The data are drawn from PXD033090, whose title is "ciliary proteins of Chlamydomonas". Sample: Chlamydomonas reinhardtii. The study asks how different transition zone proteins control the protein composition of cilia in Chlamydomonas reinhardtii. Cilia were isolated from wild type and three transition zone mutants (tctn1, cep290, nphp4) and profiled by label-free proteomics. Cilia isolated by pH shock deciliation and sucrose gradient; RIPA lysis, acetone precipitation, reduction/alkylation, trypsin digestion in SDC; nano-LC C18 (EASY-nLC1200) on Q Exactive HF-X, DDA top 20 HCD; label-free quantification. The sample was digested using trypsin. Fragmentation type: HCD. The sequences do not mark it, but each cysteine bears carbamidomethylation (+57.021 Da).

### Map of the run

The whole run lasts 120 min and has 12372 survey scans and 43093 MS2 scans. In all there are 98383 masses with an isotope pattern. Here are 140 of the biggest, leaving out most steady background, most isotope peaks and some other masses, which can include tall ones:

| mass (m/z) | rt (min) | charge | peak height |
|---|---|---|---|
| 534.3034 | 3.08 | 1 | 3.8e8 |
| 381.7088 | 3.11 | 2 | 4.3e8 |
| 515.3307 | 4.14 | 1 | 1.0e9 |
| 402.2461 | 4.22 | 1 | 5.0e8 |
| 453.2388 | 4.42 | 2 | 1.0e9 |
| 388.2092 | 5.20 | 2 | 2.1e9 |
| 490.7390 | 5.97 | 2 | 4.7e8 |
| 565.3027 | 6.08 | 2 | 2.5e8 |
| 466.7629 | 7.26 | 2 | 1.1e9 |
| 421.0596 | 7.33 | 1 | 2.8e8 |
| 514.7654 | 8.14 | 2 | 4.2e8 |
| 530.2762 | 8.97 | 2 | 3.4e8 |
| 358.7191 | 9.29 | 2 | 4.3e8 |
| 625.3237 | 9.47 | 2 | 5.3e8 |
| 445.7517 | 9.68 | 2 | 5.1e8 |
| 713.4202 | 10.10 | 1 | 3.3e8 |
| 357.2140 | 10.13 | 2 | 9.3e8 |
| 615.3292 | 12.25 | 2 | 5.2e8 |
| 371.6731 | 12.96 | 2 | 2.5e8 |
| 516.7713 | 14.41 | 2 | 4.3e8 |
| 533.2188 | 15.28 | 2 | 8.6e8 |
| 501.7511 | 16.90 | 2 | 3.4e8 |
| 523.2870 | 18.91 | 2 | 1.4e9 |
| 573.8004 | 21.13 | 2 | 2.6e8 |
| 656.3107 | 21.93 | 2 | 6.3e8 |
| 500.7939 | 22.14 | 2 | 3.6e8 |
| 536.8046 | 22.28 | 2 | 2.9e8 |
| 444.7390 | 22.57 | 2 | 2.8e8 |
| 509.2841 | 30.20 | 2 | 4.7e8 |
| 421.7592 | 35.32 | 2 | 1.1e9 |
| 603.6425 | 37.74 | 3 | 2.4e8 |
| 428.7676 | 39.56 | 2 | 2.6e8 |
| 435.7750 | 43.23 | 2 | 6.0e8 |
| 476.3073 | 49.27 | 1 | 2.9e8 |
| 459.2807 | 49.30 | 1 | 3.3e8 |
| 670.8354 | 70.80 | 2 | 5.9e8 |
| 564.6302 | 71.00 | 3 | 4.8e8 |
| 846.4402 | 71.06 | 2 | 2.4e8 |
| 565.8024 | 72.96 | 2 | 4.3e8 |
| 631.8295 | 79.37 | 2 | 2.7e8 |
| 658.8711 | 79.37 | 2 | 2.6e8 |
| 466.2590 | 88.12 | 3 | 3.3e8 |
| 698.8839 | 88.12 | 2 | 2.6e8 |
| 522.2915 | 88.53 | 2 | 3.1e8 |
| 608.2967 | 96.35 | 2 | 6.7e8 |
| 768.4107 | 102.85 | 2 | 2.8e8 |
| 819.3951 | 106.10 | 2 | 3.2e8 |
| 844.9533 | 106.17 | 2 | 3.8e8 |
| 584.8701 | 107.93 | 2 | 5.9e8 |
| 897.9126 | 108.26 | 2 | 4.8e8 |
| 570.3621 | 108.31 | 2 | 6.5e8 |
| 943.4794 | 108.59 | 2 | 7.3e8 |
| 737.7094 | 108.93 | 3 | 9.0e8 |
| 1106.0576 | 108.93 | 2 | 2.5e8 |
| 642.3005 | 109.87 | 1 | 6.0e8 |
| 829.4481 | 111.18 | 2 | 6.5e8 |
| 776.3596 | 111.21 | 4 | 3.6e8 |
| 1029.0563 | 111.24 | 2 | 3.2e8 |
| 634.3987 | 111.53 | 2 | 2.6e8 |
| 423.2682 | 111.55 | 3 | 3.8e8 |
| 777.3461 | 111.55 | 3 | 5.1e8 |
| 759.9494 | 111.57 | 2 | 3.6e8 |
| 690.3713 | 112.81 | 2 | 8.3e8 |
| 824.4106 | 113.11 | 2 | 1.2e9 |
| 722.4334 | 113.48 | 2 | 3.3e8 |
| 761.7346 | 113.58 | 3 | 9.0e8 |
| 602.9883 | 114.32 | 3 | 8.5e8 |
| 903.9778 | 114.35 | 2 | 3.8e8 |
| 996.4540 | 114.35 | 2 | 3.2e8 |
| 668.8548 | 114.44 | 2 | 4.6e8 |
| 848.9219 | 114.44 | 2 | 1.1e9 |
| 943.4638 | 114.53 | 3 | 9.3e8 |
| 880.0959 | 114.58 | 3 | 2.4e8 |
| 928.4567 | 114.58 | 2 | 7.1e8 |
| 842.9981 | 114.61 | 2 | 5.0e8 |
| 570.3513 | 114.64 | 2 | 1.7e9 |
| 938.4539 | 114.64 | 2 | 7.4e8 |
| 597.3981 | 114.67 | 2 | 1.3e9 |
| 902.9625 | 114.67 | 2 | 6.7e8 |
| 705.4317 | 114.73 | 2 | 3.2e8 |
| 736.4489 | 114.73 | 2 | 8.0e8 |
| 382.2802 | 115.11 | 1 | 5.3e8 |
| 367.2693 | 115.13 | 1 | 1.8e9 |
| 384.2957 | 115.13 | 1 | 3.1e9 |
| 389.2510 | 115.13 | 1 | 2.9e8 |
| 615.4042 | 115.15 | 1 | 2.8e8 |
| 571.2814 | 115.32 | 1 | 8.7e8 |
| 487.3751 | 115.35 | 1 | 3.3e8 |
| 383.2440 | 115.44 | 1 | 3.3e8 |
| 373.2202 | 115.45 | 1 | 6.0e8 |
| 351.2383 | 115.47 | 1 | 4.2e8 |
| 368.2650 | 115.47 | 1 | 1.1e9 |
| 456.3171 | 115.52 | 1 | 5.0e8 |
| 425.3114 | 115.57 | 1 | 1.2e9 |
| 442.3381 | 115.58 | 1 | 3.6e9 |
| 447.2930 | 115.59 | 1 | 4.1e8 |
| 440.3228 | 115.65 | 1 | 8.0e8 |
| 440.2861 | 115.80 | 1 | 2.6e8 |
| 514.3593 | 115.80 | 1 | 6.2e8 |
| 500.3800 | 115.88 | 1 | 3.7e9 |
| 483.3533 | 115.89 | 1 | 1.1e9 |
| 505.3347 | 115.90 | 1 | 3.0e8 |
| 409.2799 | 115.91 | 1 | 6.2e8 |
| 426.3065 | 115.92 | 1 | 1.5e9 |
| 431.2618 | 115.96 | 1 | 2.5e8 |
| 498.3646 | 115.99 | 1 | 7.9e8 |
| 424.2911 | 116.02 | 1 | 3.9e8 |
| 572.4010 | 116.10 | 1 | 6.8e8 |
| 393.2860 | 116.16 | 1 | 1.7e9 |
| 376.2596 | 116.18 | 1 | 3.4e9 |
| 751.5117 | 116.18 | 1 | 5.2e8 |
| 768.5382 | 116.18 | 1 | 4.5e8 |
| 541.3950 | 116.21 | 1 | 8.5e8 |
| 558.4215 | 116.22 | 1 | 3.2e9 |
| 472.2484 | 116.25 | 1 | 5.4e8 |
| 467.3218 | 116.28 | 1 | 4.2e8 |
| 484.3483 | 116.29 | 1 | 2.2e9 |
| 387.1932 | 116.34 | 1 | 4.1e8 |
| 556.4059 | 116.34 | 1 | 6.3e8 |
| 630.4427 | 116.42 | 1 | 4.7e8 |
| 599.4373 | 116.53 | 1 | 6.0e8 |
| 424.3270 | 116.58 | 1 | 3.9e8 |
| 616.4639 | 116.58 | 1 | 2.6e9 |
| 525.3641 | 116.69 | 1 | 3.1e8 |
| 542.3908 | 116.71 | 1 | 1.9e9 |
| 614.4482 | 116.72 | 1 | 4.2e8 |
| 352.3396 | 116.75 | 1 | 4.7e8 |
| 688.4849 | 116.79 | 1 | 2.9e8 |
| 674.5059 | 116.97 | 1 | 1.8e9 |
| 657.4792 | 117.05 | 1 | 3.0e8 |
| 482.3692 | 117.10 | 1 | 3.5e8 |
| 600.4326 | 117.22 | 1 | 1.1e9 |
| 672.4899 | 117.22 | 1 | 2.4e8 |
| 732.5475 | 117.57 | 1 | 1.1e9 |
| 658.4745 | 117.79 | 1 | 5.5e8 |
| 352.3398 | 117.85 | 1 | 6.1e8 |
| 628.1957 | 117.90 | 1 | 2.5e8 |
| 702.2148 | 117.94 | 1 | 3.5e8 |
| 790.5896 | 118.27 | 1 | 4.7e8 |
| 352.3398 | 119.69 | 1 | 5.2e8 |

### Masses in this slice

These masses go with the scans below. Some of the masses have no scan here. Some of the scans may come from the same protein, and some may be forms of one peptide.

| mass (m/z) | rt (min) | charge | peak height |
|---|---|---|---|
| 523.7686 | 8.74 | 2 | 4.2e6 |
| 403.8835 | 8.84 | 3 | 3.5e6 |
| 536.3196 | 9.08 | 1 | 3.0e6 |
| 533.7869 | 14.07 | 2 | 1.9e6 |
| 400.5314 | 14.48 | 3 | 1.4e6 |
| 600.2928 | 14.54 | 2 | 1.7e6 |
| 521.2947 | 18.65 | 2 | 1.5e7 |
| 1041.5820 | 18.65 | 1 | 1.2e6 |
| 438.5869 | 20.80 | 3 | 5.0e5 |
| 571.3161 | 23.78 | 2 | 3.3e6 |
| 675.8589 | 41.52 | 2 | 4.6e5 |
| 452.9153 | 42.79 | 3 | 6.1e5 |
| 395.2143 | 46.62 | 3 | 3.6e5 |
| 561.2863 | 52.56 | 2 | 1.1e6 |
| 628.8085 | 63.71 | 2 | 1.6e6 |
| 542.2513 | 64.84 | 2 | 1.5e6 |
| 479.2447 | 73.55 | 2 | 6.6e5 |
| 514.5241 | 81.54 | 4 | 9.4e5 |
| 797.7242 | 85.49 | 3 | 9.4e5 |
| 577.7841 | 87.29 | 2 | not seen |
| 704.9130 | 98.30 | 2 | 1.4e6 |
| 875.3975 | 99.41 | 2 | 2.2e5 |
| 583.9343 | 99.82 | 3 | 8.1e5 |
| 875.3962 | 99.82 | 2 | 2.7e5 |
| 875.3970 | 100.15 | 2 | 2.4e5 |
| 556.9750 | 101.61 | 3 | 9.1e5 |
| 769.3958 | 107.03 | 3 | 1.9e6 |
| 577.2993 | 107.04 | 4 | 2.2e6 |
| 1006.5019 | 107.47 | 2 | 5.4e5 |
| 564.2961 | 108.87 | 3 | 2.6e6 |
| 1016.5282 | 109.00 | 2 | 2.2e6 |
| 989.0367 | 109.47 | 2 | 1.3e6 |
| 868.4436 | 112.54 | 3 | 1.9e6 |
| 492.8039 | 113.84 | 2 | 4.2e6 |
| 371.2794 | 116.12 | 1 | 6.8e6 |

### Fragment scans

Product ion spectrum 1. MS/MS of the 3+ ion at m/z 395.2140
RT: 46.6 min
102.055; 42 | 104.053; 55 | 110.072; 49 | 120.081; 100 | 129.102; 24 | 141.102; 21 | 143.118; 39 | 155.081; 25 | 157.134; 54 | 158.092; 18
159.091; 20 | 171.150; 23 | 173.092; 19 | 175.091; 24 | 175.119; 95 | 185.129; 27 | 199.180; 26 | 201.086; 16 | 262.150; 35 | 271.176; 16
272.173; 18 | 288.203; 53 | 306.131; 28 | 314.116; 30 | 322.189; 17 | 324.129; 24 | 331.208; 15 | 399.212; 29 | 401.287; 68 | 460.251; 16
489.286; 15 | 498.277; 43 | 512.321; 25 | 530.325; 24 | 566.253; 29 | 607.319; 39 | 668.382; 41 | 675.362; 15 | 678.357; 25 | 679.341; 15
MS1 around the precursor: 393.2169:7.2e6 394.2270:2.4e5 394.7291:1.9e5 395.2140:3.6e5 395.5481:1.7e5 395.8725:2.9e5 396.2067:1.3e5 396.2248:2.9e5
Assignment: EAMALGIVHSR (0.99)
Source protein: a variant or close relative of TIR domain-containing protein (CHLRE_01g054550v5, A0A2K3E8A0)
Fragment annotation:
| m/z | ion |
|---|---|
| 102.06 | a1 |
| 104.05 | M immonium |
| 110.07 | H immonium |
| 158.09 | y1-NH3 |
| 173.09 | a2 |
| 175.12 | y1 |
| 201.09 | b2 |
| 262.15 | y2 |
| 314.12 | b3-H2O |
| 399.21 | y3 |
| 498.28 | y4 |
| 668.38 | y6 |

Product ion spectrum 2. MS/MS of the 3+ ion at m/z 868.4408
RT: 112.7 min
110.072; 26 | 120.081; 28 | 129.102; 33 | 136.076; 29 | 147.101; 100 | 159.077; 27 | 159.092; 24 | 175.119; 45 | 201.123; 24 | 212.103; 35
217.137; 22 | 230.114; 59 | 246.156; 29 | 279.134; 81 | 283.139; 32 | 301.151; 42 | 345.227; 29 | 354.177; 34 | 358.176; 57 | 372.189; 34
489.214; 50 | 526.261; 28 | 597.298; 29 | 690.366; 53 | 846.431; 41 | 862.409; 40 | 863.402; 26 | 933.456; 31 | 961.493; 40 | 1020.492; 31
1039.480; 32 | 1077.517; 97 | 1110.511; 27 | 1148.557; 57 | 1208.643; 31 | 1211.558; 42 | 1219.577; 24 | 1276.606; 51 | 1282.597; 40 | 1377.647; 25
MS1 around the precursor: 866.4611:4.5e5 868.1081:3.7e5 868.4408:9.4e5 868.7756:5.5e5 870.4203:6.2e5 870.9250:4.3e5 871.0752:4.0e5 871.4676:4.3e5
Assignment: SAAAAATAVVAAAGAATGAAGSSGEESVVAR with an M+1 precursor (0.99)
Source protein: TIR domain-containing protein (CHLRE_01g054550v5, A0A2K3E8A0)
Fragment annotation:
| m/z | ion |
|---|---|
| 159.08 | b2 |
| 175.12 | y1 |
| 212.10 | b3-H2O |
| 230.11 | b3 |
| 246.16 | y2 |
| 283.14 | b4-H2O |
| 301.15 | b4 |
| 345.23 | y3 |
| 354.18 | b5-H2O |
| 372.19 | b5 |
| 526.26 | b7-H2O |
| 597.30 | b8-H2O |
| 846.43 | y8 |
| 933.46 | y9 |
| 1020.49 | y10 |
| 1077.52 | y11 |
| 1148.56 | y12 |
| 1219.58 | y13 |
| 1276.61 | y14 |
| 1377.65 | y15 |

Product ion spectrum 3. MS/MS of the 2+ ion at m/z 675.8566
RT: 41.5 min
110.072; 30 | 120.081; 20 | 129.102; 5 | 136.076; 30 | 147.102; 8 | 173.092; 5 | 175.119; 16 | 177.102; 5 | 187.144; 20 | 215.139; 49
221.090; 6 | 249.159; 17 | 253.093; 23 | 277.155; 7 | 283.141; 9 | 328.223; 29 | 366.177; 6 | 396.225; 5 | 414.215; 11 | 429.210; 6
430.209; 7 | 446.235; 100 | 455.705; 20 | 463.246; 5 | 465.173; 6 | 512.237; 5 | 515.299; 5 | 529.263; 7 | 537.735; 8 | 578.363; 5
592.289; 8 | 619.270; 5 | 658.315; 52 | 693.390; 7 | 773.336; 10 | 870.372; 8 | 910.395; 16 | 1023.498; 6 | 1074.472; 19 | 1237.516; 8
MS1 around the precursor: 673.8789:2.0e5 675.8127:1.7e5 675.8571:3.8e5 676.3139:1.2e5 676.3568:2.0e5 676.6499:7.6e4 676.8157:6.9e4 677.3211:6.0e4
Assignment: TLLIHDPDPSSR (0.99)
Source protein: TIR domain-containing protein (CHLRE_01g054550v5, A0A2K3E8A0)
Fragment annotation:
| m/z | ion |
|---|---|
| 110.07 | H immonium |
| 175.12 | y1 |
| 187.14 | a2 |
| 215.14 | b2 |
| 253.09 | internal-HD |
| 328.22 | b3 |
| 366.18 | internal-IHD |
| 429.21 | y4-NH3 |
| 446.24 | y4 |
| 455.71 | y8(2+) |
| 465.17 | internal-HDPD |
| 512.24 | y9(2+) |
| 578.36 | b5 |
| 658.32 | y6 |
| 693.39 | b6 |
| 773.34 | y7 |
| 910.40 | y8 |
| 1023.50 | y9 |

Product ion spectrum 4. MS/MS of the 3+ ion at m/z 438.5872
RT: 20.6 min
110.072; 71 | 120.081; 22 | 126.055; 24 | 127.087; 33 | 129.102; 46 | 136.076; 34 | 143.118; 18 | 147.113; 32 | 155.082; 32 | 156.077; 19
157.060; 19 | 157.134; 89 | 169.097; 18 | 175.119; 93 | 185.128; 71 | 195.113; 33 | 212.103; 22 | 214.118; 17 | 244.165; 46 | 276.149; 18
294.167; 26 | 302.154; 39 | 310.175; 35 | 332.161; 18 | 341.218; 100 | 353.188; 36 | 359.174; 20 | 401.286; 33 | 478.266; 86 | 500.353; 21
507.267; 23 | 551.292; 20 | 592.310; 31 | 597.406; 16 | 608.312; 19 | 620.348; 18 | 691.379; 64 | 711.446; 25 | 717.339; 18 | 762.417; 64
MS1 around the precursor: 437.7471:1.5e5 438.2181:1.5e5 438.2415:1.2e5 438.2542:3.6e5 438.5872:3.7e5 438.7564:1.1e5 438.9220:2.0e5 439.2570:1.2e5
Assignment: HRPPDGGPVLLR (0.99)
Source protein: TIR domain-containing protein (CHLRE_01g054550v5, A0A2K3E8A0)
Fragment annotation:
| m/z | ion |
|---|---|
| 110.07 | H immonium |
| 175.12 | y1 |
| 212.10 | internal-GGP |
| 294.17 | b2 |
| 302.15 | b5(2+) |
| 359.17 | b7(2+) |
| 401.29 | y3 |
| 500.35 | y4 |
| 597.41 | y5 |
| 711.45 | y7 |
| 717.34 | b7 |

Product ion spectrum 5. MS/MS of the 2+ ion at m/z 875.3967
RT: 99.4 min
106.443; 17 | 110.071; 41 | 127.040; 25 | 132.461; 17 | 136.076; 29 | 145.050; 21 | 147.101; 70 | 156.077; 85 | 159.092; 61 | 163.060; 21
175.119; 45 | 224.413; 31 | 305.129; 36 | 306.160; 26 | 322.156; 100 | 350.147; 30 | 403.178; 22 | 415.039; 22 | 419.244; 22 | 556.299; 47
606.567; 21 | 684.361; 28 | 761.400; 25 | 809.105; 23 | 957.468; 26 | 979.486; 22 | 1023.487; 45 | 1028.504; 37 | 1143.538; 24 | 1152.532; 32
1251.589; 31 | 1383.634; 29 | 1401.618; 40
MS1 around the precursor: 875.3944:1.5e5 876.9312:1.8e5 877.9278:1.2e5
Assignment: WYEQDACLQHLMR (0.99)
Source protein: TIR domain-containing protein (CHLRE_01g054550v5, A0A2K3E8A0)
Fragment annotation:
| m/z | ion |
|---|---|
| 110.07 | H immonium |
| 136.08 | Y immonium |
| 159.09 | W immonium |
| 175.12 | y1 |
| 306.16 | y2 |
| 322.16 | a2 |
| 350.15 | b2 |
| 419.24 | y3 |
| 556.30 | y4 |
| 684.36 | y5 |
| 957.47 | y7 |
| 1028.50 | y8 |
| 1143.54 | y9 |
| 1383.63 | y11-NH3 |

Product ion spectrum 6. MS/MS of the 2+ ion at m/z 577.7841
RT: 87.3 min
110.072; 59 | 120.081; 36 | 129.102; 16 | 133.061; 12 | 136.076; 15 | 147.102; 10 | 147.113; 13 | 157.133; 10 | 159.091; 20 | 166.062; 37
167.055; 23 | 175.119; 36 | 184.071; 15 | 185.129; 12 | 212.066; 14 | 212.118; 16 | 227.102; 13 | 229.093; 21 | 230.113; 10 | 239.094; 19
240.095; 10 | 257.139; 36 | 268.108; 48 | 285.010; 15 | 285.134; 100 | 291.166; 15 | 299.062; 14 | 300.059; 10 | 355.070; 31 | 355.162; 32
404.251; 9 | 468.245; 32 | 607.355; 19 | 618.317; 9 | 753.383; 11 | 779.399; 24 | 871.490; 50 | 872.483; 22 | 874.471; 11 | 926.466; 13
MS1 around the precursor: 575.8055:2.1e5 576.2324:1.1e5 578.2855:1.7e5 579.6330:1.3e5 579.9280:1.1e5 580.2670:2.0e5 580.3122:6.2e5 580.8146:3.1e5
Assignment: NNFGDALTFR (0.80)
Source protein: TIR domain-containing protein (CHLRE_01g054550v5, A0A2K3E8A0), if the peptide is right
Fragment annotation:
| m/z | ion |
|---|---|
| 120.08 | F immonium |
| 175.12 | y1 |
| 212.07 | b2-NH3 |
| 229.09 | b2 |
| 607.36 | y5 |
| 779.40 | y7 |
| 926.47 | y8 |

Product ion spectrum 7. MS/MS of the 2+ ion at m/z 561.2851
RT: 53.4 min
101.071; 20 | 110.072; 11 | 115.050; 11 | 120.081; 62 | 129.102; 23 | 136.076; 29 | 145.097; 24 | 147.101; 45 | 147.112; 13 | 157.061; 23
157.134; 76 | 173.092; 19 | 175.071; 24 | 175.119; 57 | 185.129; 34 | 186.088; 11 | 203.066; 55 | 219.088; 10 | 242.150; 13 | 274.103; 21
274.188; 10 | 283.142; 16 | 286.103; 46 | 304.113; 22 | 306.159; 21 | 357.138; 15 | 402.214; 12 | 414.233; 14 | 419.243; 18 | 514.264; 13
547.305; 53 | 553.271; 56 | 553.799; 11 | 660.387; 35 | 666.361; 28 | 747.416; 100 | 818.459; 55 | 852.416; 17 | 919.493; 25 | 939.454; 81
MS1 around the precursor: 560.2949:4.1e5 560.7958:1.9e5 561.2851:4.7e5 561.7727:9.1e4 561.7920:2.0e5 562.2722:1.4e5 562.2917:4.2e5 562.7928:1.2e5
Assignment: SDTASLQLMR (0.99)
Source protein: TIR domain-containing protein (CHLRE_01g054550v5, A0A2K3E8A0)
Fragment annotation:
| m/z | ion |
|---|---|
| 101.07 | Q immonium |
| 145.10 | internal-TA-CO |
| 173.09 | internal-TA |
| 175.07 | a2 |
| 175.12 | y1 |
| 203.07 | b2 |
| 242.15 | internal-LQ |
| 286.10 | b3-H2O |
| 304.11 | b3 |
| 306.16 | y2 |
| 357.14 | b4-H2O |
| 402.21 | y3-NH3 |
| 419.24 | y3 |
| 547.31 | y4 |
| 660.39 | y5 |
| 747.42 | y6 |
| 818.46 | y7 |
| 919.49 | y8 |

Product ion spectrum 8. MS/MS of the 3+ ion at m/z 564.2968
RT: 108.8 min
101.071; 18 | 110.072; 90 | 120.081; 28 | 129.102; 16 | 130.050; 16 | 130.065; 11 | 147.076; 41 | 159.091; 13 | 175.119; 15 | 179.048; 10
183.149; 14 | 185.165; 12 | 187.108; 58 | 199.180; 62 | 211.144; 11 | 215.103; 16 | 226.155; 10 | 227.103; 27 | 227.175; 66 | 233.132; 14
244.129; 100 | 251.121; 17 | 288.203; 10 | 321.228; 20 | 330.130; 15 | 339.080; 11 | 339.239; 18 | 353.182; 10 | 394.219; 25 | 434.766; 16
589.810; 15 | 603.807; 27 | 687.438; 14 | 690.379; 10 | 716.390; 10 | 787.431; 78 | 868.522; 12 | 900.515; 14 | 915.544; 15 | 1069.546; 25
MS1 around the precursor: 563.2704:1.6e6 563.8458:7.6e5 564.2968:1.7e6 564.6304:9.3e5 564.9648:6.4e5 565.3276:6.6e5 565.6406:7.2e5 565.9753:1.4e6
Assignment: KPLPWNDAFHIQPQ (0.90)
Source protein: Tyrosine specific protein phosphatases domain-containing protein (CHLRE_07g325724v5, A0A2K3DJD8)
Fragment annotation:
| m/z | ion |
|---|---|
| 101.07 | Q immonium |
| 110.07 | H immonium |
| 120.08 | F immonium |
| 130.05 | y1-NH3 |
| 147.08 | y1 |
| 159.09 | W immonium |
| 183.15 | internal-PL-CO |
| 211.14 | internal-PL |
| 226.16 | b2 |
| 227.10 | y2-NH3 |
| 244.13 | y2 |
| 321.23 | b3-H2O |
| 339.24 | b3 |
| 603.81 | b10(2+) |
| 1069.55 | b9 |

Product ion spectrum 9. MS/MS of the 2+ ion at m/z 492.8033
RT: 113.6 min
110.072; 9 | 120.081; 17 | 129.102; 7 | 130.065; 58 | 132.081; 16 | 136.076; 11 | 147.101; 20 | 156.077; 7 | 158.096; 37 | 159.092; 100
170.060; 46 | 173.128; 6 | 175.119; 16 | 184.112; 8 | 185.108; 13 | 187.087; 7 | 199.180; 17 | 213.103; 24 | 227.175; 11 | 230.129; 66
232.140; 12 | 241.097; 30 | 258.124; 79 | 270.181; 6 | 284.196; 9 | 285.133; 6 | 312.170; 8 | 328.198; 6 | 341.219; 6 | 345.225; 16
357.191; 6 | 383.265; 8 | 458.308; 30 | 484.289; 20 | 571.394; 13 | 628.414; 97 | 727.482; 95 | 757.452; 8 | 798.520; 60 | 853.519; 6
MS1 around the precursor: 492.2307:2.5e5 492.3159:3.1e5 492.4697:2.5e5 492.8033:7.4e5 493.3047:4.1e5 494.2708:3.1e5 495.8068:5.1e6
Assignment: WAVGLLIGR (0.99)
Source protein: Tyrosine specific protein phosphatases domain-containing protein (CHLRE_07g325724v5, A0A2K3DJD8)
Fragment annotation:
| m/z | ion |
|---|---|
| 159.09 | W immonium |
| 175.12 | y1 |
| 199.18 | internal-LL-CO |
| 227.18 | internal-LL |
| 230.13 | a2 |
| 232.14 | y2 |
| 258.12 | b2 |
| 270.18 | internal-VGL |
| 284.20 | internal-GLL |
| 328.20 | y3-NH3 |
| 341.22 | internal-AVGL |
| 345.23 | y3 |
| 357.19 | b3 |
| 383.27 | internal-VGLL |
| 458.31 | y4 |
| 484.29 | parent-NH3(2+) |
| 571.39 | y5 |
| 628.41 | y6 |
| 727.48 | y7 |
| 798.52 | y8 |

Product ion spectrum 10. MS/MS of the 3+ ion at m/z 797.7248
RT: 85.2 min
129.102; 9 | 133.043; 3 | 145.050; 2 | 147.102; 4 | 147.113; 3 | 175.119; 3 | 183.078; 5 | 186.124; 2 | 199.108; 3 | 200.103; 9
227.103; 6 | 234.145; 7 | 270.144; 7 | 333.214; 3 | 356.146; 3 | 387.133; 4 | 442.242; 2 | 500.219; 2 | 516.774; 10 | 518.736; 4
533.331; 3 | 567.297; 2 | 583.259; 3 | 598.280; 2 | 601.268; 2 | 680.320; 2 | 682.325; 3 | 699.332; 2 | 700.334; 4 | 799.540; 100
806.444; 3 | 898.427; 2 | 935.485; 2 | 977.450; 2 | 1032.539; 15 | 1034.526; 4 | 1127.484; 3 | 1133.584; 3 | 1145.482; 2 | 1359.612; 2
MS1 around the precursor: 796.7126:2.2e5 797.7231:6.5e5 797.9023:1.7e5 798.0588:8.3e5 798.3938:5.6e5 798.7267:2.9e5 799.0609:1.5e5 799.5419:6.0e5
Assignment: AQGGKPEETCSLTPECLTVVSK (0.99)
Source protein: Tyrosine specific protein phosphatases domain-containing protein (CHLRE_07g325724v5, A0A2K3DJD8)
Fragment annotation:
| m/z | ion |
|---|---|
| 129.10 | y1-H2O |
| 133.04 | C(cam) immonium |
| 147.11 | y1 |
| 183.08 | b2-NH3 |
| 200.10 | b2 |
| 234.15 | y2 |
| 333.21 | y3 |
| 356.15 | internal-PEE |
| 387.13 | internal-PEC |
| 442.24 | b5 |
| 500.22 | internal-PECL |
| 516.77 | y9(2+) |
| 533.33 | y5 |
| 567.30 | y10(2+) |
| 601.27 | internal-PECLT |
| 680.32 | b13(2+) |
| 700.33 | internal-PECLTV |
| 806.44 | y7 |
| 898.43 | b9 |
| 935.49 | y8 |
| 1032.54 | y9 |
| 1127.48 | b11-H2O |
| 1133.58 | y10 |
| 1145.48 | b11 |
| 1359.61 | b13 |

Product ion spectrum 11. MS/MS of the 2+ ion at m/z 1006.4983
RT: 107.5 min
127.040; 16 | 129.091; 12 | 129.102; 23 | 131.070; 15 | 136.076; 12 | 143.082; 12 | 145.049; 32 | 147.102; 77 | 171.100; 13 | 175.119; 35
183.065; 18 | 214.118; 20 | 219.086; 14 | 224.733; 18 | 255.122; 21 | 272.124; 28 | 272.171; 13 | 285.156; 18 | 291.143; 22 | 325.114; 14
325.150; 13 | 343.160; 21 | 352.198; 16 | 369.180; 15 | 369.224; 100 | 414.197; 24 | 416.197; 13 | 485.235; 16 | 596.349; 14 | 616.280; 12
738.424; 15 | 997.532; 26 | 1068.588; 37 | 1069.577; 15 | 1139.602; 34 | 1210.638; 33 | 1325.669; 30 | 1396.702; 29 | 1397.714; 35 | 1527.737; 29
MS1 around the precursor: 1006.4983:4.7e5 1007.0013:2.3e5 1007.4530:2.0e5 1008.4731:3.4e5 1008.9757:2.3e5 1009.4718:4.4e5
Assignment: AEAAAAMADAAATSAAAGGIPPR (0.99)
Source protein: Tyrosine specific protein phosphatases domain-containing protein (CHLRE_07g325724v5, A0A2K3DJD8)
Fragment annotation:
| m/z | ion |
|---|---|
| 143.08 | internal-AA |
| 175.12 | y1 |
| 214.12 | internal-AAA |
| 272.12 | b3 |
| 272.17 | y2 |
| 285.16 | internal-AAAA |
| 325.15 | b4-H2O |
| 343.16 | b4 |
| 352.20 | y3-NH3 |
| 369.22 | y3 |
| 414.20 | b5 |
| 485.24 | b6 |
| 596.35 | y6 |
| 616.28 | b7 |
| 738.42 | y8 |
| 997.53 | y11 |
| 1068.59 | y12 |
| 1139.60 | y13 |
| 1210.64 | y14 |
| 1325.67 | y15 |
| 1396.70 | y16 |
| 1397.71 | y16 isotope |
| 1527.74 | y17 |

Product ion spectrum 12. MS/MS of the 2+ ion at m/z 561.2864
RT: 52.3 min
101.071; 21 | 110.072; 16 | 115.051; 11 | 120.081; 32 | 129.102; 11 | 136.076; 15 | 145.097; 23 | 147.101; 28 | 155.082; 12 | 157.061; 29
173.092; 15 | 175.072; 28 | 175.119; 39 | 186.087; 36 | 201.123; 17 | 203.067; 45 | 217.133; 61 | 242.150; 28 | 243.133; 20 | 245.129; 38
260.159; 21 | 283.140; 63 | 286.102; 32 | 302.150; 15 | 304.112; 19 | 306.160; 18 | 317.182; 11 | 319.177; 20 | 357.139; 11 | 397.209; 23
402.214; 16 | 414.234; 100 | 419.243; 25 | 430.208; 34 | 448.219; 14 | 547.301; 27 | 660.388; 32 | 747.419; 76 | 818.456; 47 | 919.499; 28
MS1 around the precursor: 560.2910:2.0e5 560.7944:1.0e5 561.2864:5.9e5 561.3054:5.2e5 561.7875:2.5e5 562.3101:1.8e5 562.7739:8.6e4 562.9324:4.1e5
Same precursor as scan 7. The peaks in common include scan 7's y1, y2, y3, y4, y5, y6, y7 and y8.
Assignment: SDTASLQLMR (0.99)
Source protein: TIR domain-containing protein (CHLRE_01g054550v5, A0A2K3E8A0)
Fragment annotation:
| m/z | ion |
|---|---|
| 101.07 | Q immonium |
| 175.07 | a2 |
| 175.12 | y1 |
| 203.07 | b2 |
| 286.10 | b3-H2O |
| 304.11 | b3 |
| 306.16 | y2 |
| 357.14 | b4-H2O |
| 402.21 | y3-NH3 |
| 419.24 | y3 |
| 547.30 | y4 |
| 660.39 | y5 |
| 747.42 | y6 |
| 818.46 | y7 |
| 919.50 | y8 |

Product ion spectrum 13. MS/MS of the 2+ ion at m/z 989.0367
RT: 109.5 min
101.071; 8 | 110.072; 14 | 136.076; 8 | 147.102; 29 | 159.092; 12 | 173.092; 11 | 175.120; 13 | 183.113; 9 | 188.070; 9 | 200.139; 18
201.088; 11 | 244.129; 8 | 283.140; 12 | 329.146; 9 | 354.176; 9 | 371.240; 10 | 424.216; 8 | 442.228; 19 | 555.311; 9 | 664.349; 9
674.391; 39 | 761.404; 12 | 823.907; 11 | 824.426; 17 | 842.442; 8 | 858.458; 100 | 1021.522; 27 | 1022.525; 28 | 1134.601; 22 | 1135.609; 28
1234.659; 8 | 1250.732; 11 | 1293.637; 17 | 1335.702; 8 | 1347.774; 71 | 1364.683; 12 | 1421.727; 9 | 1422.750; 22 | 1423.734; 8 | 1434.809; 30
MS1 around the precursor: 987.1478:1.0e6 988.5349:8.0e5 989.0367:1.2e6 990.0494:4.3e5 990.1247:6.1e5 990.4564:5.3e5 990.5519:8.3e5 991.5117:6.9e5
Assignment: EAIAGISTVLYPPPPHTGR with an M+1 precursor (0.99)
Source protein: Tyrosine specific protein phosphatases domain-containing protein (CHLRE_07g325724v5, A0A2K3DJD8)
Fragment annotation:
| m/z | ion |
|---|---|
| 110.07 | H immonium |
| 136.08 | Y immonium |
| 173.09 | a2 |
| 175.12 | y1 |
| 201.09 | b2 |
| 424.22 | b5-H2O |
| 442.23 | b5 |
| 555.31 | b6 |
| 664.35 | y6 |
| 761.40 | y7 |
| 858.46 | y8 |
| 1021.52 | y9 |
| 1022.53 | y9 isotope |
| 1134.60 | y10 |
| 1135.61 | y10 isotope |
| 1421.73 | y13 |

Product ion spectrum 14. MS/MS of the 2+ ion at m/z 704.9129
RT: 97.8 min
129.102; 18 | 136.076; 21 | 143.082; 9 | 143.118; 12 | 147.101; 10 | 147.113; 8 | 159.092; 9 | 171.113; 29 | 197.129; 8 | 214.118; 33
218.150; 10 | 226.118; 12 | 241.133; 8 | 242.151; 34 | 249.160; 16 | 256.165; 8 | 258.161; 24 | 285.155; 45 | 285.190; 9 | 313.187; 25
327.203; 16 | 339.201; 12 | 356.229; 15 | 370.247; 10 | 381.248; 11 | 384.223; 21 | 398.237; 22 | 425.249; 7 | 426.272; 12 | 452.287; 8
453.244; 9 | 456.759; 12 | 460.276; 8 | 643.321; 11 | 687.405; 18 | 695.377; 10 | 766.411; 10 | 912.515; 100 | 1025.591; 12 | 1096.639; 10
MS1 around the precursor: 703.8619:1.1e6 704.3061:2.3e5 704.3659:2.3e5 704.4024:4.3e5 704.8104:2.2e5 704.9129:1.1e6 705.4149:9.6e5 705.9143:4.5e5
Assignment: VAAAALPQGGLLEAK (0.99)
Source protein: Tyrosine specific protein phosphatases domain-containing protein (CHLRE_07g325724v5, A0A2K3DJD8)
Fragment annotation:
| m/z | ion |
|---|---|
| 129.10 | y1-H2O |
| 143.08 | internal-AA |
| 143.12 | a2 |
| 147.11 | y1 |
| 171.11 | b2 |
| 214.12 | internal-AAA |
| 218.15 | y2 |
| 226.12 | internal-PQ |
| 242.15 | b3 |
| 256.17 | internal-AAL |
| 285.16 | internal-AAAA |
| 285.19 | a4 |
| 313.19 | b4 |
| 327.20 | internal-AAAL |
| 339.20 | internal-LPQ |
| 356.23 | a5 |
| 384.22 | b5 |
| 453.24 | internal-PQGGL |
| 456.76 | y9(2+) |
| 460.28 | y4 |
| 687.41 | y7 |
| 912.52 | y9 |
| 1025.59 | y10 |
| 1096.64 | y11 |

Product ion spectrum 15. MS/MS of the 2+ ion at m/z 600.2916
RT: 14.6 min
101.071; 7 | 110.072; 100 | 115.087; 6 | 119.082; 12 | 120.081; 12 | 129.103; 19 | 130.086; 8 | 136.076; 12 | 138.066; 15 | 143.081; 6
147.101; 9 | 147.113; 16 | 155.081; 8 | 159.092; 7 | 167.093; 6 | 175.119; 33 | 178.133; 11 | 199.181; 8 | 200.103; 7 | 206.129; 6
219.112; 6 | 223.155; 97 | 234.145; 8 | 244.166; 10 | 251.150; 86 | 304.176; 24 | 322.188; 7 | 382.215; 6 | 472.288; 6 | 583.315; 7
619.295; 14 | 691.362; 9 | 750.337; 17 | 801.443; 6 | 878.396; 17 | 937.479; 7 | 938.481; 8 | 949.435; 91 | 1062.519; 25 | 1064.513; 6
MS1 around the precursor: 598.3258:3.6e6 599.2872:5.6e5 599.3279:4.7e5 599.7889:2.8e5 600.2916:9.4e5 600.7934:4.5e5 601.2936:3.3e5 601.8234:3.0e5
Assignment: HLAQMGGCGIR (0.99)
Source protein: TIR domain-containing protein (CHLRE_01g054550v5, A0A2K3E8A0)
Fragment annotation:
| m/z | ion |
|---|---|
| 101.07 | Q immonium |
| 110.07 | H immonium |
| 175.12 | y1 |
| 200.10 | internal-AQ |
| 223.16 | a2 |
| 251.15 | b2 |
| 304.18 | b3-H2O |
| 322.19 | b3 |
| 619.30 | y6 |
| 750.34 | y7 |
| 878.40 | y8 |
| 949.44 | y9 |
| 1062.52 | y10 |

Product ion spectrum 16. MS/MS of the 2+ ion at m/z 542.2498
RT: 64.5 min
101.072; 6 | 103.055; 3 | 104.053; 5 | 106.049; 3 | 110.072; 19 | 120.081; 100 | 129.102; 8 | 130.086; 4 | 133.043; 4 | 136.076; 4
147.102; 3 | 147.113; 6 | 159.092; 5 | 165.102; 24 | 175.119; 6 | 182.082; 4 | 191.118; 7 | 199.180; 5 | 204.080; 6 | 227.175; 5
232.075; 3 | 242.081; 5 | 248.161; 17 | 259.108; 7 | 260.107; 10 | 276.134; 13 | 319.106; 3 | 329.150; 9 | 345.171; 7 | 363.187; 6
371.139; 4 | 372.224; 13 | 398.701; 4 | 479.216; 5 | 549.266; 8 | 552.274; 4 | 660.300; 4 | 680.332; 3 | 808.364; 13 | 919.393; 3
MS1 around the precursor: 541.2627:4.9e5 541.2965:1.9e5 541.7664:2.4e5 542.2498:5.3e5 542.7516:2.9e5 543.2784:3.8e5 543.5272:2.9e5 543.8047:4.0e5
Assignment: FQMQWDTK (0.99)
Source protein: a variant or close relative of TIR domain-containing protein (CHLRE_01g054550v5, A0A2K3E8A0)
Fragment annotation:
| m/z | ion |
|---|---|
| 101.07 | Q immonium |
| 104.05 | M immonium |
| 120.08 | F immonium |
| 129.10 | y1-H2O |
| 130.09 | y1-NH3 |
| 147.11 | y1 |
| 159.09 | W immonium |
| 248.16 | y2 |
| 259.11 | b2-NH3 |
| 260.11 | internal-QM |
| 276.13 | b2 |
| 363.19 | y3 |
| 549.27 | y4 |
| 660.30 | y5-NH3 |
| 808.36 | y6 |

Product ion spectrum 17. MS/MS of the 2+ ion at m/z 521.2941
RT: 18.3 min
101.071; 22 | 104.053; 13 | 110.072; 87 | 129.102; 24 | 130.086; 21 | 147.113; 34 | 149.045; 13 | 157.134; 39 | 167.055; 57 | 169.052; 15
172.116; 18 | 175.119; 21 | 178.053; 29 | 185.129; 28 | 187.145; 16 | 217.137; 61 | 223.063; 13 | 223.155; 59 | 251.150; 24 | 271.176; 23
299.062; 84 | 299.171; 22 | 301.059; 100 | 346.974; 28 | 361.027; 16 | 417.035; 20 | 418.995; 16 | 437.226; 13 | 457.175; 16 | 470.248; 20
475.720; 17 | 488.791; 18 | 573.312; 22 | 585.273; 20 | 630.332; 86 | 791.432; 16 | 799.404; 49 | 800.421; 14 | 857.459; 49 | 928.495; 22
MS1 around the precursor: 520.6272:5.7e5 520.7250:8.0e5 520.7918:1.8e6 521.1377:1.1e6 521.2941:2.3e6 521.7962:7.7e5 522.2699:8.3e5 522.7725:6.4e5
Assignment: IAGGLGGAAGAAR (0.99)
Source protein: Tyrosine specific protein phosphatases domain-containing protein (CHLRE_07g325724v5, A0A2K3DJD8)
Fragment annotation:
| m/z | ion |
|---|---|
| 157.13 | a2 |
| 175.12 | y1 |
| 185.13 | b2 |
| 271.18 | a4 |
| 299.17 | b4 |
| 573.31 | y7 |
| 630.33 | y8 |
| 857.46 | y11 |
| 928.50 | y12 |

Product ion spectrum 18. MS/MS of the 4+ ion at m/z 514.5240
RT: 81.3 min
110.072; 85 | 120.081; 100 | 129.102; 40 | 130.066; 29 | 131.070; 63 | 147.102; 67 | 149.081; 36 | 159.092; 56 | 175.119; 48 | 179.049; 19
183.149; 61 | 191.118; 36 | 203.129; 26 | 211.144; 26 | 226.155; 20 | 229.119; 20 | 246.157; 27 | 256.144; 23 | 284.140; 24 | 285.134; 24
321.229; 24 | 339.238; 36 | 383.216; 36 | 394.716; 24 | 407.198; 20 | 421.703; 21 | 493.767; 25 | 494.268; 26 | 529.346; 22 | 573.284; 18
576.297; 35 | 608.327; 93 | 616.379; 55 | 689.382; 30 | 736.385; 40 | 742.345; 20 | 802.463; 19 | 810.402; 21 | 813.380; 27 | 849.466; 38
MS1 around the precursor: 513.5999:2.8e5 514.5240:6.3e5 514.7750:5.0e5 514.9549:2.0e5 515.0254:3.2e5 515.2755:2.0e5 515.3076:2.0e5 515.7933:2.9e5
Compared with scan 8, this peptide measures about 364.20 Da heavier. The peaks in common include scan 8's b2 and b3. Shifted by that mass: that scan's y2 to 608.33 (y5 here).
Assignment: KPLPWNDAFHIQPQHAR (0.99)
Source protein: Tyrosine specific protein phosphatases domain-containing protein (CHLRE_07g325724v5, A0A2K3DJD8)
Fragment annotation:
| m/z | ion |
|---|---|
| 110.07 | H immonium |
| 120.08 | F immonium |
| 159.09 | W immonium |
| 175.12 | y1 |
| 183.15 | internal-PL-CO |
| 211.14 | internal-PL |
| 226.16 | b2 |
| 246.16 | y2 |
| 256.14 | y4(2+) |
| 284.14 | internal-PW |
| 285.13 | internal-FH |
| 321.23 | b3-H2O |
| 339.24 | b3 |
| 383.22 | y3 |
| 493.77 | y8(2+) |
| 494.27 | y8(2+) isotope |
| 608.33 | y5 |
| 736.39 | y6 |
| 810.40 | y13(2+) |
| 849.47 | y7 |

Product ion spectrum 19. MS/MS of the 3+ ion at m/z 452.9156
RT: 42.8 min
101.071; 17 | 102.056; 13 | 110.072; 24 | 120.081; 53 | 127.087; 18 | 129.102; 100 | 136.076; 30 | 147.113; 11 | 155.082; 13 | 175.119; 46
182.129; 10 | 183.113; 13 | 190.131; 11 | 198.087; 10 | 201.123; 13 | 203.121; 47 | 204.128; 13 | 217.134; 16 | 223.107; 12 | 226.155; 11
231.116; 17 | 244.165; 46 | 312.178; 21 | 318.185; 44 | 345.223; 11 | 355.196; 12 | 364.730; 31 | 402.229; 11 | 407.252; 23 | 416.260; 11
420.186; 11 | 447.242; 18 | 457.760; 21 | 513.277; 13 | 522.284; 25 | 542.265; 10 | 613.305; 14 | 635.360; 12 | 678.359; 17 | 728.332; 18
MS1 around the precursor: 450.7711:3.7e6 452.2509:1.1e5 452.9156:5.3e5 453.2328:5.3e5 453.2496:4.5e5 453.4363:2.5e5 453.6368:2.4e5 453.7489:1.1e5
Assignment: RIHLDVSYEPK (0.90)
Source protein: TIR domain-containing protein (CHLRE_01g054550v5, A0A2K3E8A0)
Fragment annotation:
| m/z | ion |
|---|---|
| 102.06 | E immonium |
| 110.07 | H immonium |
| 127.09 | b2-NH3(2+) |
| 129.10 | y1-H2O |
| 136.08 | Y immonium |
| 147.11 | y1 |
| 204.13 | b3(2+) |
| 226.16 | y2-H2O |
| 244.17 | y2 |
| 318.19 | b5(2+) |
| 355.20 | y3-H2O |
| 402.23 | b7-H2O(2+) |
| 407.25 | b3 |
| 447.24 | parent-NH3(3+) |
| 635.36 | b5 |

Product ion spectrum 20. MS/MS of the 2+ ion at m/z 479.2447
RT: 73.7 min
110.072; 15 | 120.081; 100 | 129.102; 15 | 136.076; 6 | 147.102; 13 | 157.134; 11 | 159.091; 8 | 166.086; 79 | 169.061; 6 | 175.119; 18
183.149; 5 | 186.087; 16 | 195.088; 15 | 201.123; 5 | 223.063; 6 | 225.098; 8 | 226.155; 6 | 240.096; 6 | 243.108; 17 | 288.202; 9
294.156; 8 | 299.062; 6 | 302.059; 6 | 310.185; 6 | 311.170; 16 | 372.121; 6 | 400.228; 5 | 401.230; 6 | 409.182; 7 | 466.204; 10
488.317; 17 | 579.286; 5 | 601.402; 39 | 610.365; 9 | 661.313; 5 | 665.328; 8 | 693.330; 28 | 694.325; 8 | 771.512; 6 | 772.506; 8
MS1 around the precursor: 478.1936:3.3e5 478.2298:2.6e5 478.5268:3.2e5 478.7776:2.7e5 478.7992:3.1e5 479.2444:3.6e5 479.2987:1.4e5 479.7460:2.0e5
Assignment: GHVDGIGGVF (0.99)
Source protein: TIR domain-containing protein (CHLRE_01g054550v5, A0A2K3E8A0)
Fragment annotation:
| m/z | ion |
|---|---|
| 110.07 | H immonium |
| 120.08 | F immonium |
| 166.09 | y1 |
| 195.09 | b2 |
| 294.16 | b3 |
| 409.18 | b4 |
| 466.20 | b5 |
| 579.29 | b6 |
| 693.33 | b8 |

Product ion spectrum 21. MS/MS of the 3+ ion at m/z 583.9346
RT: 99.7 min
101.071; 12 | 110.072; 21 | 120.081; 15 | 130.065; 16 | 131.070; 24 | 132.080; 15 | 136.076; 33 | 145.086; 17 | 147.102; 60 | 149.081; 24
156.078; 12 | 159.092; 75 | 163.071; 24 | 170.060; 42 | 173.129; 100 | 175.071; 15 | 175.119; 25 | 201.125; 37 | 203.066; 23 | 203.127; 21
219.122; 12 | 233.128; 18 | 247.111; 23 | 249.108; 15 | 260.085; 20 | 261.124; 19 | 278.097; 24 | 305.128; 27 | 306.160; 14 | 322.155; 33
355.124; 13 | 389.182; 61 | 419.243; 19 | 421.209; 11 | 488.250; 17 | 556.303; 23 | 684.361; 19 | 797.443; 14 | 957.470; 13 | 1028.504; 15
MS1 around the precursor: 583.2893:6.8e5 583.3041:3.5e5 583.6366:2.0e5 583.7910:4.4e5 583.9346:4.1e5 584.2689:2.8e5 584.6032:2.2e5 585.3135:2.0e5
The same neutral mass as scan 5, at another charge and at about the same time. Shared peaks include that scan's y1, y2, y3, y4, y5, y7 and y8.
Assignment: WYEQDACLQHLMR (0.99)
Source protein: TIR domain-containing protein (CHLRE_01g054550v5, A0A2K3E8A0)
Fragment annotation:
| m/z | ion |
|---|---|
| 101.07 | Q immonium |
| 110.07 | H immonium |
| 136.08 | Y immonium |
| 159.09 | W immonium |
| 175.12 | y1 |
| 306.16 | y2 |
| 322.16 | a2 |
| 419.24 | y3 |
| 556.30 | y4 |
| 684.36 | y5 |
| 797.44 | y6 |
| 957.47 | y7 |
| 1028.50 | y8 |

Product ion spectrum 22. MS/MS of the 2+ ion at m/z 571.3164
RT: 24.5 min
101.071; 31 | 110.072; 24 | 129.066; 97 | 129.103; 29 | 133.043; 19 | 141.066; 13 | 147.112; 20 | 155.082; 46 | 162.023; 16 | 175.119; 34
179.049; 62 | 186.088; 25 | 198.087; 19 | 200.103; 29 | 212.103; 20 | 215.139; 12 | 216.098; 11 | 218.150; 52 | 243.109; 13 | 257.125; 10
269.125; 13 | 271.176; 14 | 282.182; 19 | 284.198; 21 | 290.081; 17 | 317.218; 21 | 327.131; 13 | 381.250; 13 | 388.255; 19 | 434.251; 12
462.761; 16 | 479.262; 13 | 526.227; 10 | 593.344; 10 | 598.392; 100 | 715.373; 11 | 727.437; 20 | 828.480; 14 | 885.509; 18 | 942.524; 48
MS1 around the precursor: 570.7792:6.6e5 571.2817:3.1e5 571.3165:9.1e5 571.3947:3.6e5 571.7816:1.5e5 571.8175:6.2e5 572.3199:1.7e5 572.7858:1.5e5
Assignment: AGAGGTEPLAVAK (0.99)
Source protein: Tyrosine specific protein phosphatases domain-containing protein (CHLRE_07g325724v5, A0A2K3DJD8)
Fragment annotation:
| m/z | ion |
|---|---|
| 101.07 | a2 |
| 129.07 | b2 |
| 129.10 | y1-H2O |
| 147.11 | y1 |
| 186.09 | internal-GAG |
| 198.09 | internal-GGT-H2O |
| 200.10 | b3 |
| 216.10 | internal-GGT |
| 218.15 | y2 |
| 243.11 | internal-GAGG |
| 257.13 | b4 |
| 282.18 | internal-PLA |
| 284.20 | internal-LAV |
| 317.22 | y3 |
| 381.25 | internal-PLAV |
| 388.26 | y4 |
| 434.25 | y9-H2O(2+) |
| 462.76 | y10-H2O(2+) |
| 526.23 | b7-H2O |
| 598.39 | y6 |
| 727.44 | y7 |
| 828.48 | y8 |
| 885.51 | y9 |
| 942.52 | y10 |

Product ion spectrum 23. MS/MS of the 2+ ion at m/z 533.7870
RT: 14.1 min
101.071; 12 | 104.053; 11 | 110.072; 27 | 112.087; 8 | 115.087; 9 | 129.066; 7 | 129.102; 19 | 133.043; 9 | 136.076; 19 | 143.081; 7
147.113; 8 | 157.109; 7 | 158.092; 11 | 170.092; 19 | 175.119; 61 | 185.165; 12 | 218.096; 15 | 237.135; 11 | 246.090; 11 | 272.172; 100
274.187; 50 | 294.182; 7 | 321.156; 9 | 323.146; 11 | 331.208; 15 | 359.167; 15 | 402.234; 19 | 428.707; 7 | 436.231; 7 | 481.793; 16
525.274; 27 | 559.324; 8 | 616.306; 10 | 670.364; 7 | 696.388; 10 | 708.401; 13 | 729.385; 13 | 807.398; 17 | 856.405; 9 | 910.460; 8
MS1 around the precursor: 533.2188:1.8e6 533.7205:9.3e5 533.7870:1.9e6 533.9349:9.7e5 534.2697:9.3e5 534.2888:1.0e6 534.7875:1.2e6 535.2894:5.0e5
Assignment: RSDVSALYR (0.99)
Source protein: TIR domain-containing protein (CHLRE_01g054550v5, A0A2K3E8A0)
Fragment annotation:
| m/z | ion |
|---|---|
| 112.09 | R-NH3 immonium |
| 136.08 | Y immonium |
| 157.11 | y1-H2O |
| 158.09 | y1-NH3 |
| 175.12 | y1 |
| 321.16 | y2-NH3 |
| 359.17 | b3 |
| 525.27 | parent-NH3(2+) |
| 616.31 | b6 |
| 708.40 | y6 |
| 729.39 | b7 |
| 910.46 | y8 |

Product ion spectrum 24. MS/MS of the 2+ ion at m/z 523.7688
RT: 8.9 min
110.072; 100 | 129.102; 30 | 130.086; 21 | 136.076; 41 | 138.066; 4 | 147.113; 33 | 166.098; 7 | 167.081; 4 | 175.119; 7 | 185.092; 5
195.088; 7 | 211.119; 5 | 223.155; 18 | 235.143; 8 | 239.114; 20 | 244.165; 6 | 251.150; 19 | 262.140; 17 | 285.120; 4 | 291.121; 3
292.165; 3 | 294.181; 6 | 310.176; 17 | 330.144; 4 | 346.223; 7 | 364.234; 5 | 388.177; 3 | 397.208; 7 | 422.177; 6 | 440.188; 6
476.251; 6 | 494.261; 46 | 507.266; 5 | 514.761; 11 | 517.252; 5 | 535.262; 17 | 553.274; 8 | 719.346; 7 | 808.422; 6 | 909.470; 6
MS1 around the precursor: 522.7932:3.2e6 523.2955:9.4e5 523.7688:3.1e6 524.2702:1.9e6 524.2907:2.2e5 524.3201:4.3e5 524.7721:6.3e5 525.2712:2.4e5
Assignment: HTNSIPSYK (0.99)
Source protein: TIR domain-containing protein (CHLRE_01g054550v5, A0A2K3E8A0)
Fragment annotation:
| m/z | ion |
|---|---|
| 110.07 | H immonium |
| 129.10 | y1-H2O |
| 130.09 | y1-NH3 |
| 136.08 | Y immonium |
| 147.11 | y1 |
| 167.08 | internal-PS-H2O |
| 185.09 | internal-PS |
| 211.12 | a2 |
| 239.11 | b2 |
| 292.17 | y2-H2O |
| 310.18 | y2 |
| 397.21 | y3 |
| 422.18 | b4-H2O |
| 440.19 | b4 |
| 476.25 | y4-H2O |
| 494.26 | y4 |
| 514.76 | parent-H2O(2+) |
| 535.26 | b5-H2O |
| 553.27 | b5 |
| 719.35 | b7-H2O |
| 808.42 | y7 |
| 909.47 | y8 |

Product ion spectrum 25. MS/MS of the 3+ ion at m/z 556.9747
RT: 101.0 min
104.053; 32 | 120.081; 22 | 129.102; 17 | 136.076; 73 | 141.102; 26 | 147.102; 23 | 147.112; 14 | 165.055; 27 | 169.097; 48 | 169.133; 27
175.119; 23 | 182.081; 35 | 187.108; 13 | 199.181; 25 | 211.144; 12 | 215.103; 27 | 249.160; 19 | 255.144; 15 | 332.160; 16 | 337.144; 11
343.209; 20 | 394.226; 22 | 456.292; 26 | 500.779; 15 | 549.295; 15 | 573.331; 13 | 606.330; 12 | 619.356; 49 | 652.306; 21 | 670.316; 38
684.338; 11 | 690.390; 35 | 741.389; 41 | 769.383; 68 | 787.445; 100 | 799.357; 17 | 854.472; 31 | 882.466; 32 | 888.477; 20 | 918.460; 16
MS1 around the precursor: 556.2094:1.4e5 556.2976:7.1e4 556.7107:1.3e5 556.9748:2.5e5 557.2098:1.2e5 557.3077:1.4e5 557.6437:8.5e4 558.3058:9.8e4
Assignment: RPEAESVLPAYLAPR (0.99)
Source protein: TIR domain-containing protein (CHLRE_01g054550v5, A0A2K3E8A0)
Fragment annotation:
| m/z | ion |
|---|---|
| 136.08 | Y immonium |
| 141.10 | internal-PA-CO |
| 169.10 | internal-PA |
| 175.12 | y1 |
| 187.11 | internal-SV |
| 211.14 | internal-LP |
| 255.14 | y2-NH3 |
| 332.16 | internal-PAY |
| 343.21 | y3 |
| 394.23 | y7(2+) |
| 456.29 | y4 |
| 619.36 | y5 |
| 652.31 | b6-H2O |
| 670.32 | b6 |
| 690.39 | y6 |
| 741.39 | a7 |
| 769.38 | b7 |
| 787.45 | y7 |
| 854.47 | a8 |
| 882.47 | b8 |

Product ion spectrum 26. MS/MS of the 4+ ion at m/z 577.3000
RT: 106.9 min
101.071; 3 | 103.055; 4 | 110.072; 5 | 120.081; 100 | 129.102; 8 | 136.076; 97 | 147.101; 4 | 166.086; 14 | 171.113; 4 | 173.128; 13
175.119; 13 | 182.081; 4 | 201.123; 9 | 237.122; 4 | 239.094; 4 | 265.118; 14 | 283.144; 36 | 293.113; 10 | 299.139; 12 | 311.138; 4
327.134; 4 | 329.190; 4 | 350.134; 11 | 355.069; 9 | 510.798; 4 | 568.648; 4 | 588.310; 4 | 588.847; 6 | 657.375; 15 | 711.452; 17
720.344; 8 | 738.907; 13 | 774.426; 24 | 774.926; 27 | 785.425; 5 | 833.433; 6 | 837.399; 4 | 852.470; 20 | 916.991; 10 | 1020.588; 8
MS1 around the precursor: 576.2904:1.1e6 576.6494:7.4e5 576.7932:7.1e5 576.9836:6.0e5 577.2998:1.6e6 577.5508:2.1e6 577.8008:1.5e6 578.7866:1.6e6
Assignment: FYYEGVAYHRPPDGGPVLLR (0.99)
Source protein: TIR domain-containing protein (CHLRE_01g054550v5, A0A2K3E8A0)
Fragment annotation:
| m/z | ion |
|---|---|
| 110.07 | H immonium |
| 120.08 | F immonium |
| 136.08 | Y immonium |
| 171.11 | internal-VA |
| 175.12 | y1 |
| 265.12 | internal-YE-CO |
| 283.14 | a2 |
| 293.11 | internal-YE |
| 299.14 | internal-YY-CO |
| 311.14 | b2 |
| 327.13 | internal-YY |
| 350.13 | internal-YEG |
| 510.80 | y10(2+) |
| 568.65 | y16(3+) |
| 588.85 | y11(2+) |
| 657.38 | y12(2+) |
| 711.45 | y7 |
| 738.91 | y13(2+) |
| 774.43 | y14(2+) |
| 774.93 | y14(2+) isotope |
| 852.47 | y16(2+) |
| 916.99 | y17(2+) |
| 1020.59 | y10 |

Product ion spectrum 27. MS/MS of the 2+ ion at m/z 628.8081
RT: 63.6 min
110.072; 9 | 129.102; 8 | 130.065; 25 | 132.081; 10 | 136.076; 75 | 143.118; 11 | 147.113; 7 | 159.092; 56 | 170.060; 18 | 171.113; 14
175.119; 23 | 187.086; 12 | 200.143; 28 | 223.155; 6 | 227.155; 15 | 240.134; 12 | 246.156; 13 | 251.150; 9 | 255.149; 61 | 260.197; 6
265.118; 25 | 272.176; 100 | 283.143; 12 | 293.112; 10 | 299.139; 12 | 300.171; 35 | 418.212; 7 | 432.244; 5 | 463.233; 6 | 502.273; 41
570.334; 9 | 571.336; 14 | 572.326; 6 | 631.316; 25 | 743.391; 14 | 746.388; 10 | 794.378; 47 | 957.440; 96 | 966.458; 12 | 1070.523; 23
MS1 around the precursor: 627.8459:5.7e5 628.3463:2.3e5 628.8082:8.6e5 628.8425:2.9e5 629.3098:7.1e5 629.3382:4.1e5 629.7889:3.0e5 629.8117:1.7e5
Assignment: WLYYEGQAAR (0.99)
Source protein: TIR domain-containing protein (CHLRE_01g054550v5, A0A2K3E8A0)
Fragment annotation:
| m/z | ion |
|---|---|
| 136.08 | Y immonium |
| 159.09 | W immonium |
| 175.12 | y1 |
| 246.16 | y2 |
| 265.12 | internal-YE-CO |
| 272.18 | a2 |
| 293.11 | internal-YE |
| 300.17 | b2 |
| 463.23 | b3 |
| 502.27 | y5 |
| 631.32 | y6 |
| 794.38 | y7 |
| 957.44 | y8 |
| 1070.52 | y9 |

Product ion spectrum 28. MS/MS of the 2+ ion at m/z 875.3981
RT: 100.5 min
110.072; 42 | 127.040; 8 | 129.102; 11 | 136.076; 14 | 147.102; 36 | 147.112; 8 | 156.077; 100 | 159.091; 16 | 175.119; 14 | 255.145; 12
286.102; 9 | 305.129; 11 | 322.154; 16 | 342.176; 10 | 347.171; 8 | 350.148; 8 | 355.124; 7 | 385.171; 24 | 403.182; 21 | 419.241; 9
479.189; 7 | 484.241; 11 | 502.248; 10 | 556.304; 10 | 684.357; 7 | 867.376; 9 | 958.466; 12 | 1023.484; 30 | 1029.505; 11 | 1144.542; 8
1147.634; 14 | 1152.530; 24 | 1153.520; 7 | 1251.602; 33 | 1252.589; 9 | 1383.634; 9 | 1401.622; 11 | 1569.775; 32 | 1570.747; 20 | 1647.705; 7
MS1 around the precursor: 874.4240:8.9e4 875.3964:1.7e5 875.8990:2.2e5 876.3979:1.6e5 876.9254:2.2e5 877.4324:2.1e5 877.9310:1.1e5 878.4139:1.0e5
The same neutral mass as scan 21, at another charge. Recurring here: scan 21's y1, y3, y4 and y5.
Assignment: WYEQDACLQHLMR (0.99)
Source protein: TIR domain-containing protein (CHLRE_01g054550v5, A0A2K3E8A0)
Fragment annotation:
| m/z | ion |
|---|---|
| 110.07 | H immonium |
| 136.08 | Y immonium |
| 159.09 | W immonium |
| 175.12 | y1 |
| 322.15 | a2 |
| 350.15 | b2 |
| 419.24 | y3 |
| 479.19 | b3 |
| 556.30 | y4 |
| 684.36 | y5 |

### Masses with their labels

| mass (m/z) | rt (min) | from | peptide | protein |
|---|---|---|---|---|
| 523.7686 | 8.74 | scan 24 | HTNSIPSYK | TIR domain-containing protein (A0A2K3E8A0) |
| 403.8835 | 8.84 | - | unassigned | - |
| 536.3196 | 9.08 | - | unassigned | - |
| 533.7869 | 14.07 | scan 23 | RSDVSALYR | TIR domain-containing protein (A0A2K3E8A0) |
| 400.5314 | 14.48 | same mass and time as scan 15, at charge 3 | HLAQMGGCGIR | TIR domain-containing protein (A0A2K3E8A0) |
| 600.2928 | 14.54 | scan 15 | HLAQMGGCGIR | TIR domain-containing protein (A0A2K3E8A0) |
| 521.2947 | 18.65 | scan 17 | IAGGLGGAAGAAR | Tyrosine specific protein phosphatases domain-containing protein (A0A2K3DJD8) |
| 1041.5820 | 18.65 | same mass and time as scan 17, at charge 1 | IAGGLGGAAGAAR | Tyrosine specific protein phosphatases domain-containing protein (A0A2K3DJD8) |
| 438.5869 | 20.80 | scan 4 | HRPPDGGPVLLR | TIR domain-containing protein (A0A2K3E8A0) |
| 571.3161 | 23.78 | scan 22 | AGAGGTEPLAVAK | Tyrosine specific protein phosphatases domain-containing protein (A0A2K3DJD8) |
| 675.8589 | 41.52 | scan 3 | TLLIHDPDPSSR | TIR domain-containing protein (A0A2K3E8A0) |
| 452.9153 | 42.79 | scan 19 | RIHLDVSYEPK | TIR domain-containing protein (A0A2K3E8A0) |
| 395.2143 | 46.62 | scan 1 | EAMALGIVHSR | a variant or close relative of TIR domain-containing protein (A0A2K3E8A0) |
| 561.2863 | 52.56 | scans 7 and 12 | SDTASLQLMR | TIR domain-containing protein (A0A2K3E8A0) |
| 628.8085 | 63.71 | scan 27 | WLYYEGQAAR | TIR domain-containing protein (A0A2K3E8A0) |
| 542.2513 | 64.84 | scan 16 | FQMQWDTK | a variant or close relative of TIR domain-containing protein (A0A2K3E8A0) |
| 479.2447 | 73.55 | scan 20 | GHVDGIGGVF | TIR domain-containing protein (A0A2K3E8A0) |
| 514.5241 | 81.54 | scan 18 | KPLPWNDAFHIQPQHAR | Tyrosine specific protein phosphatases domain-containing protein (A0A2K3DJD8) |
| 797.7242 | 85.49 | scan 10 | AQGGKPEETCSLTPECLTVVSK | Tyrosine specific protein phosphatases domain-containing protein (A0A2K3DJD8) |
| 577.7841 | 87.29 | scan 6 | NNFGDALTFR (uncertain) | TIR domain-containing protein (A0A2K3E8A0), if the peptide is right |
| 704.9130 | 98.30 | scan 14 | VAAAALPQGGLLEAK | Tyrosine specific protein phosphatases domain-containing protein (A0A2K3DJD8) |
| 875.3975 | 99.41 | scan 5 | WYEQDACLQHLMR | TIR domain-containing protein (A0A2K3E8A0) |
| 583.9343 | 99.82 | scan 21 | WYEQDACLQHLMR | TIR domain-containing protein (A0A2K3E8A0) |
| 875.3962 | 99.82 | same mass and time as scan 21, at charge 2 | WYEQDACLQHLMR | TIR domain-containing protein (A0A2K3E8A0) |
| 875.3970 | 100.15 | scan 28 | WYEQDACLQHLMR | TIR domain-containing protein (A0A2K3E8A0) |
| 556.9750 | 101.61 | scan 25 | RPEAESVLPAYLAPR | TIR domain-containing protein (A0A2K3E8A0) |
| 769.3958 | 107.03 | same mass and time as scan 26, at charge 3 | FYYEGVAYHRPPDGGPVLLR | TIR domain-containing protein (A0A2K3E8A0) |
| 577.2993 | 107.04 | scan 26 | FYYEGVAYHRPPDGGPVLLR | TIR domain-containing protein (A0A2K3E8A0) |
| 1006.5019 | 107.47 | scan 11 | AEAAAAMADAAATSAAAGGIPPR | Tyrosine specific protein phosphatases domain-containing protein (A0A2K3DJD8) |
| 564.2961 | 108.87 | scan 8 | KPLPWNDAFHIQPQ | Tyrosine specific protein phosphatases domain-containing protein (A0A2K3DJD8) |
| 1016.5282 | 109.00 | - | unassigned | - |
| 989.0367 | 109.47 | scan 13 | EAIAGISTVLYPPPPHTGR with an M+1 precursor | Tyrosine specific protein phosphatases domain-containing protein (A0A2K3DJD8) |
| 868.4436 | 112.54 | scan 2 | SAAAAATAVVAAAGAATGAAGSSGEESVVAR with an M+1 precursor | TIR domain-containing protein (A0A2K3E8A0) |
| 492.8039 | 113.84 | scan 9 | WAVGLLIGR | Tyrosine specific protein phosphatases domain-containing protein (A0A2K3DJD8) |
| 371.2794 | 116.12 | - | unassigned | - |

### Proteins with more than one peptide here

- Scans 1, 2, 3, 4, 5, 7, 12, 15, 16, 19, 20, 21, 23, 24, 25, 26, 27 and 28: 15 peptides of TIR domain-containing protein (CHLRE_01g054550v5, A0A2K3E8A0) or of its close relatives. Scan 6 may belong here too.
- Scans 8, 9, 10, 11, 13, 14, 17, 18 and 22: 9 peptides of Tyrosine specific protein phosphatases domain-containing protein (CHLRE_07g325724v5, A0A2K3DJD8). These scans cover residues 296-310, 361-377, 539-560, 605-617, 662-670, 706-718, 779-801 and 837-855 of its 863 residues.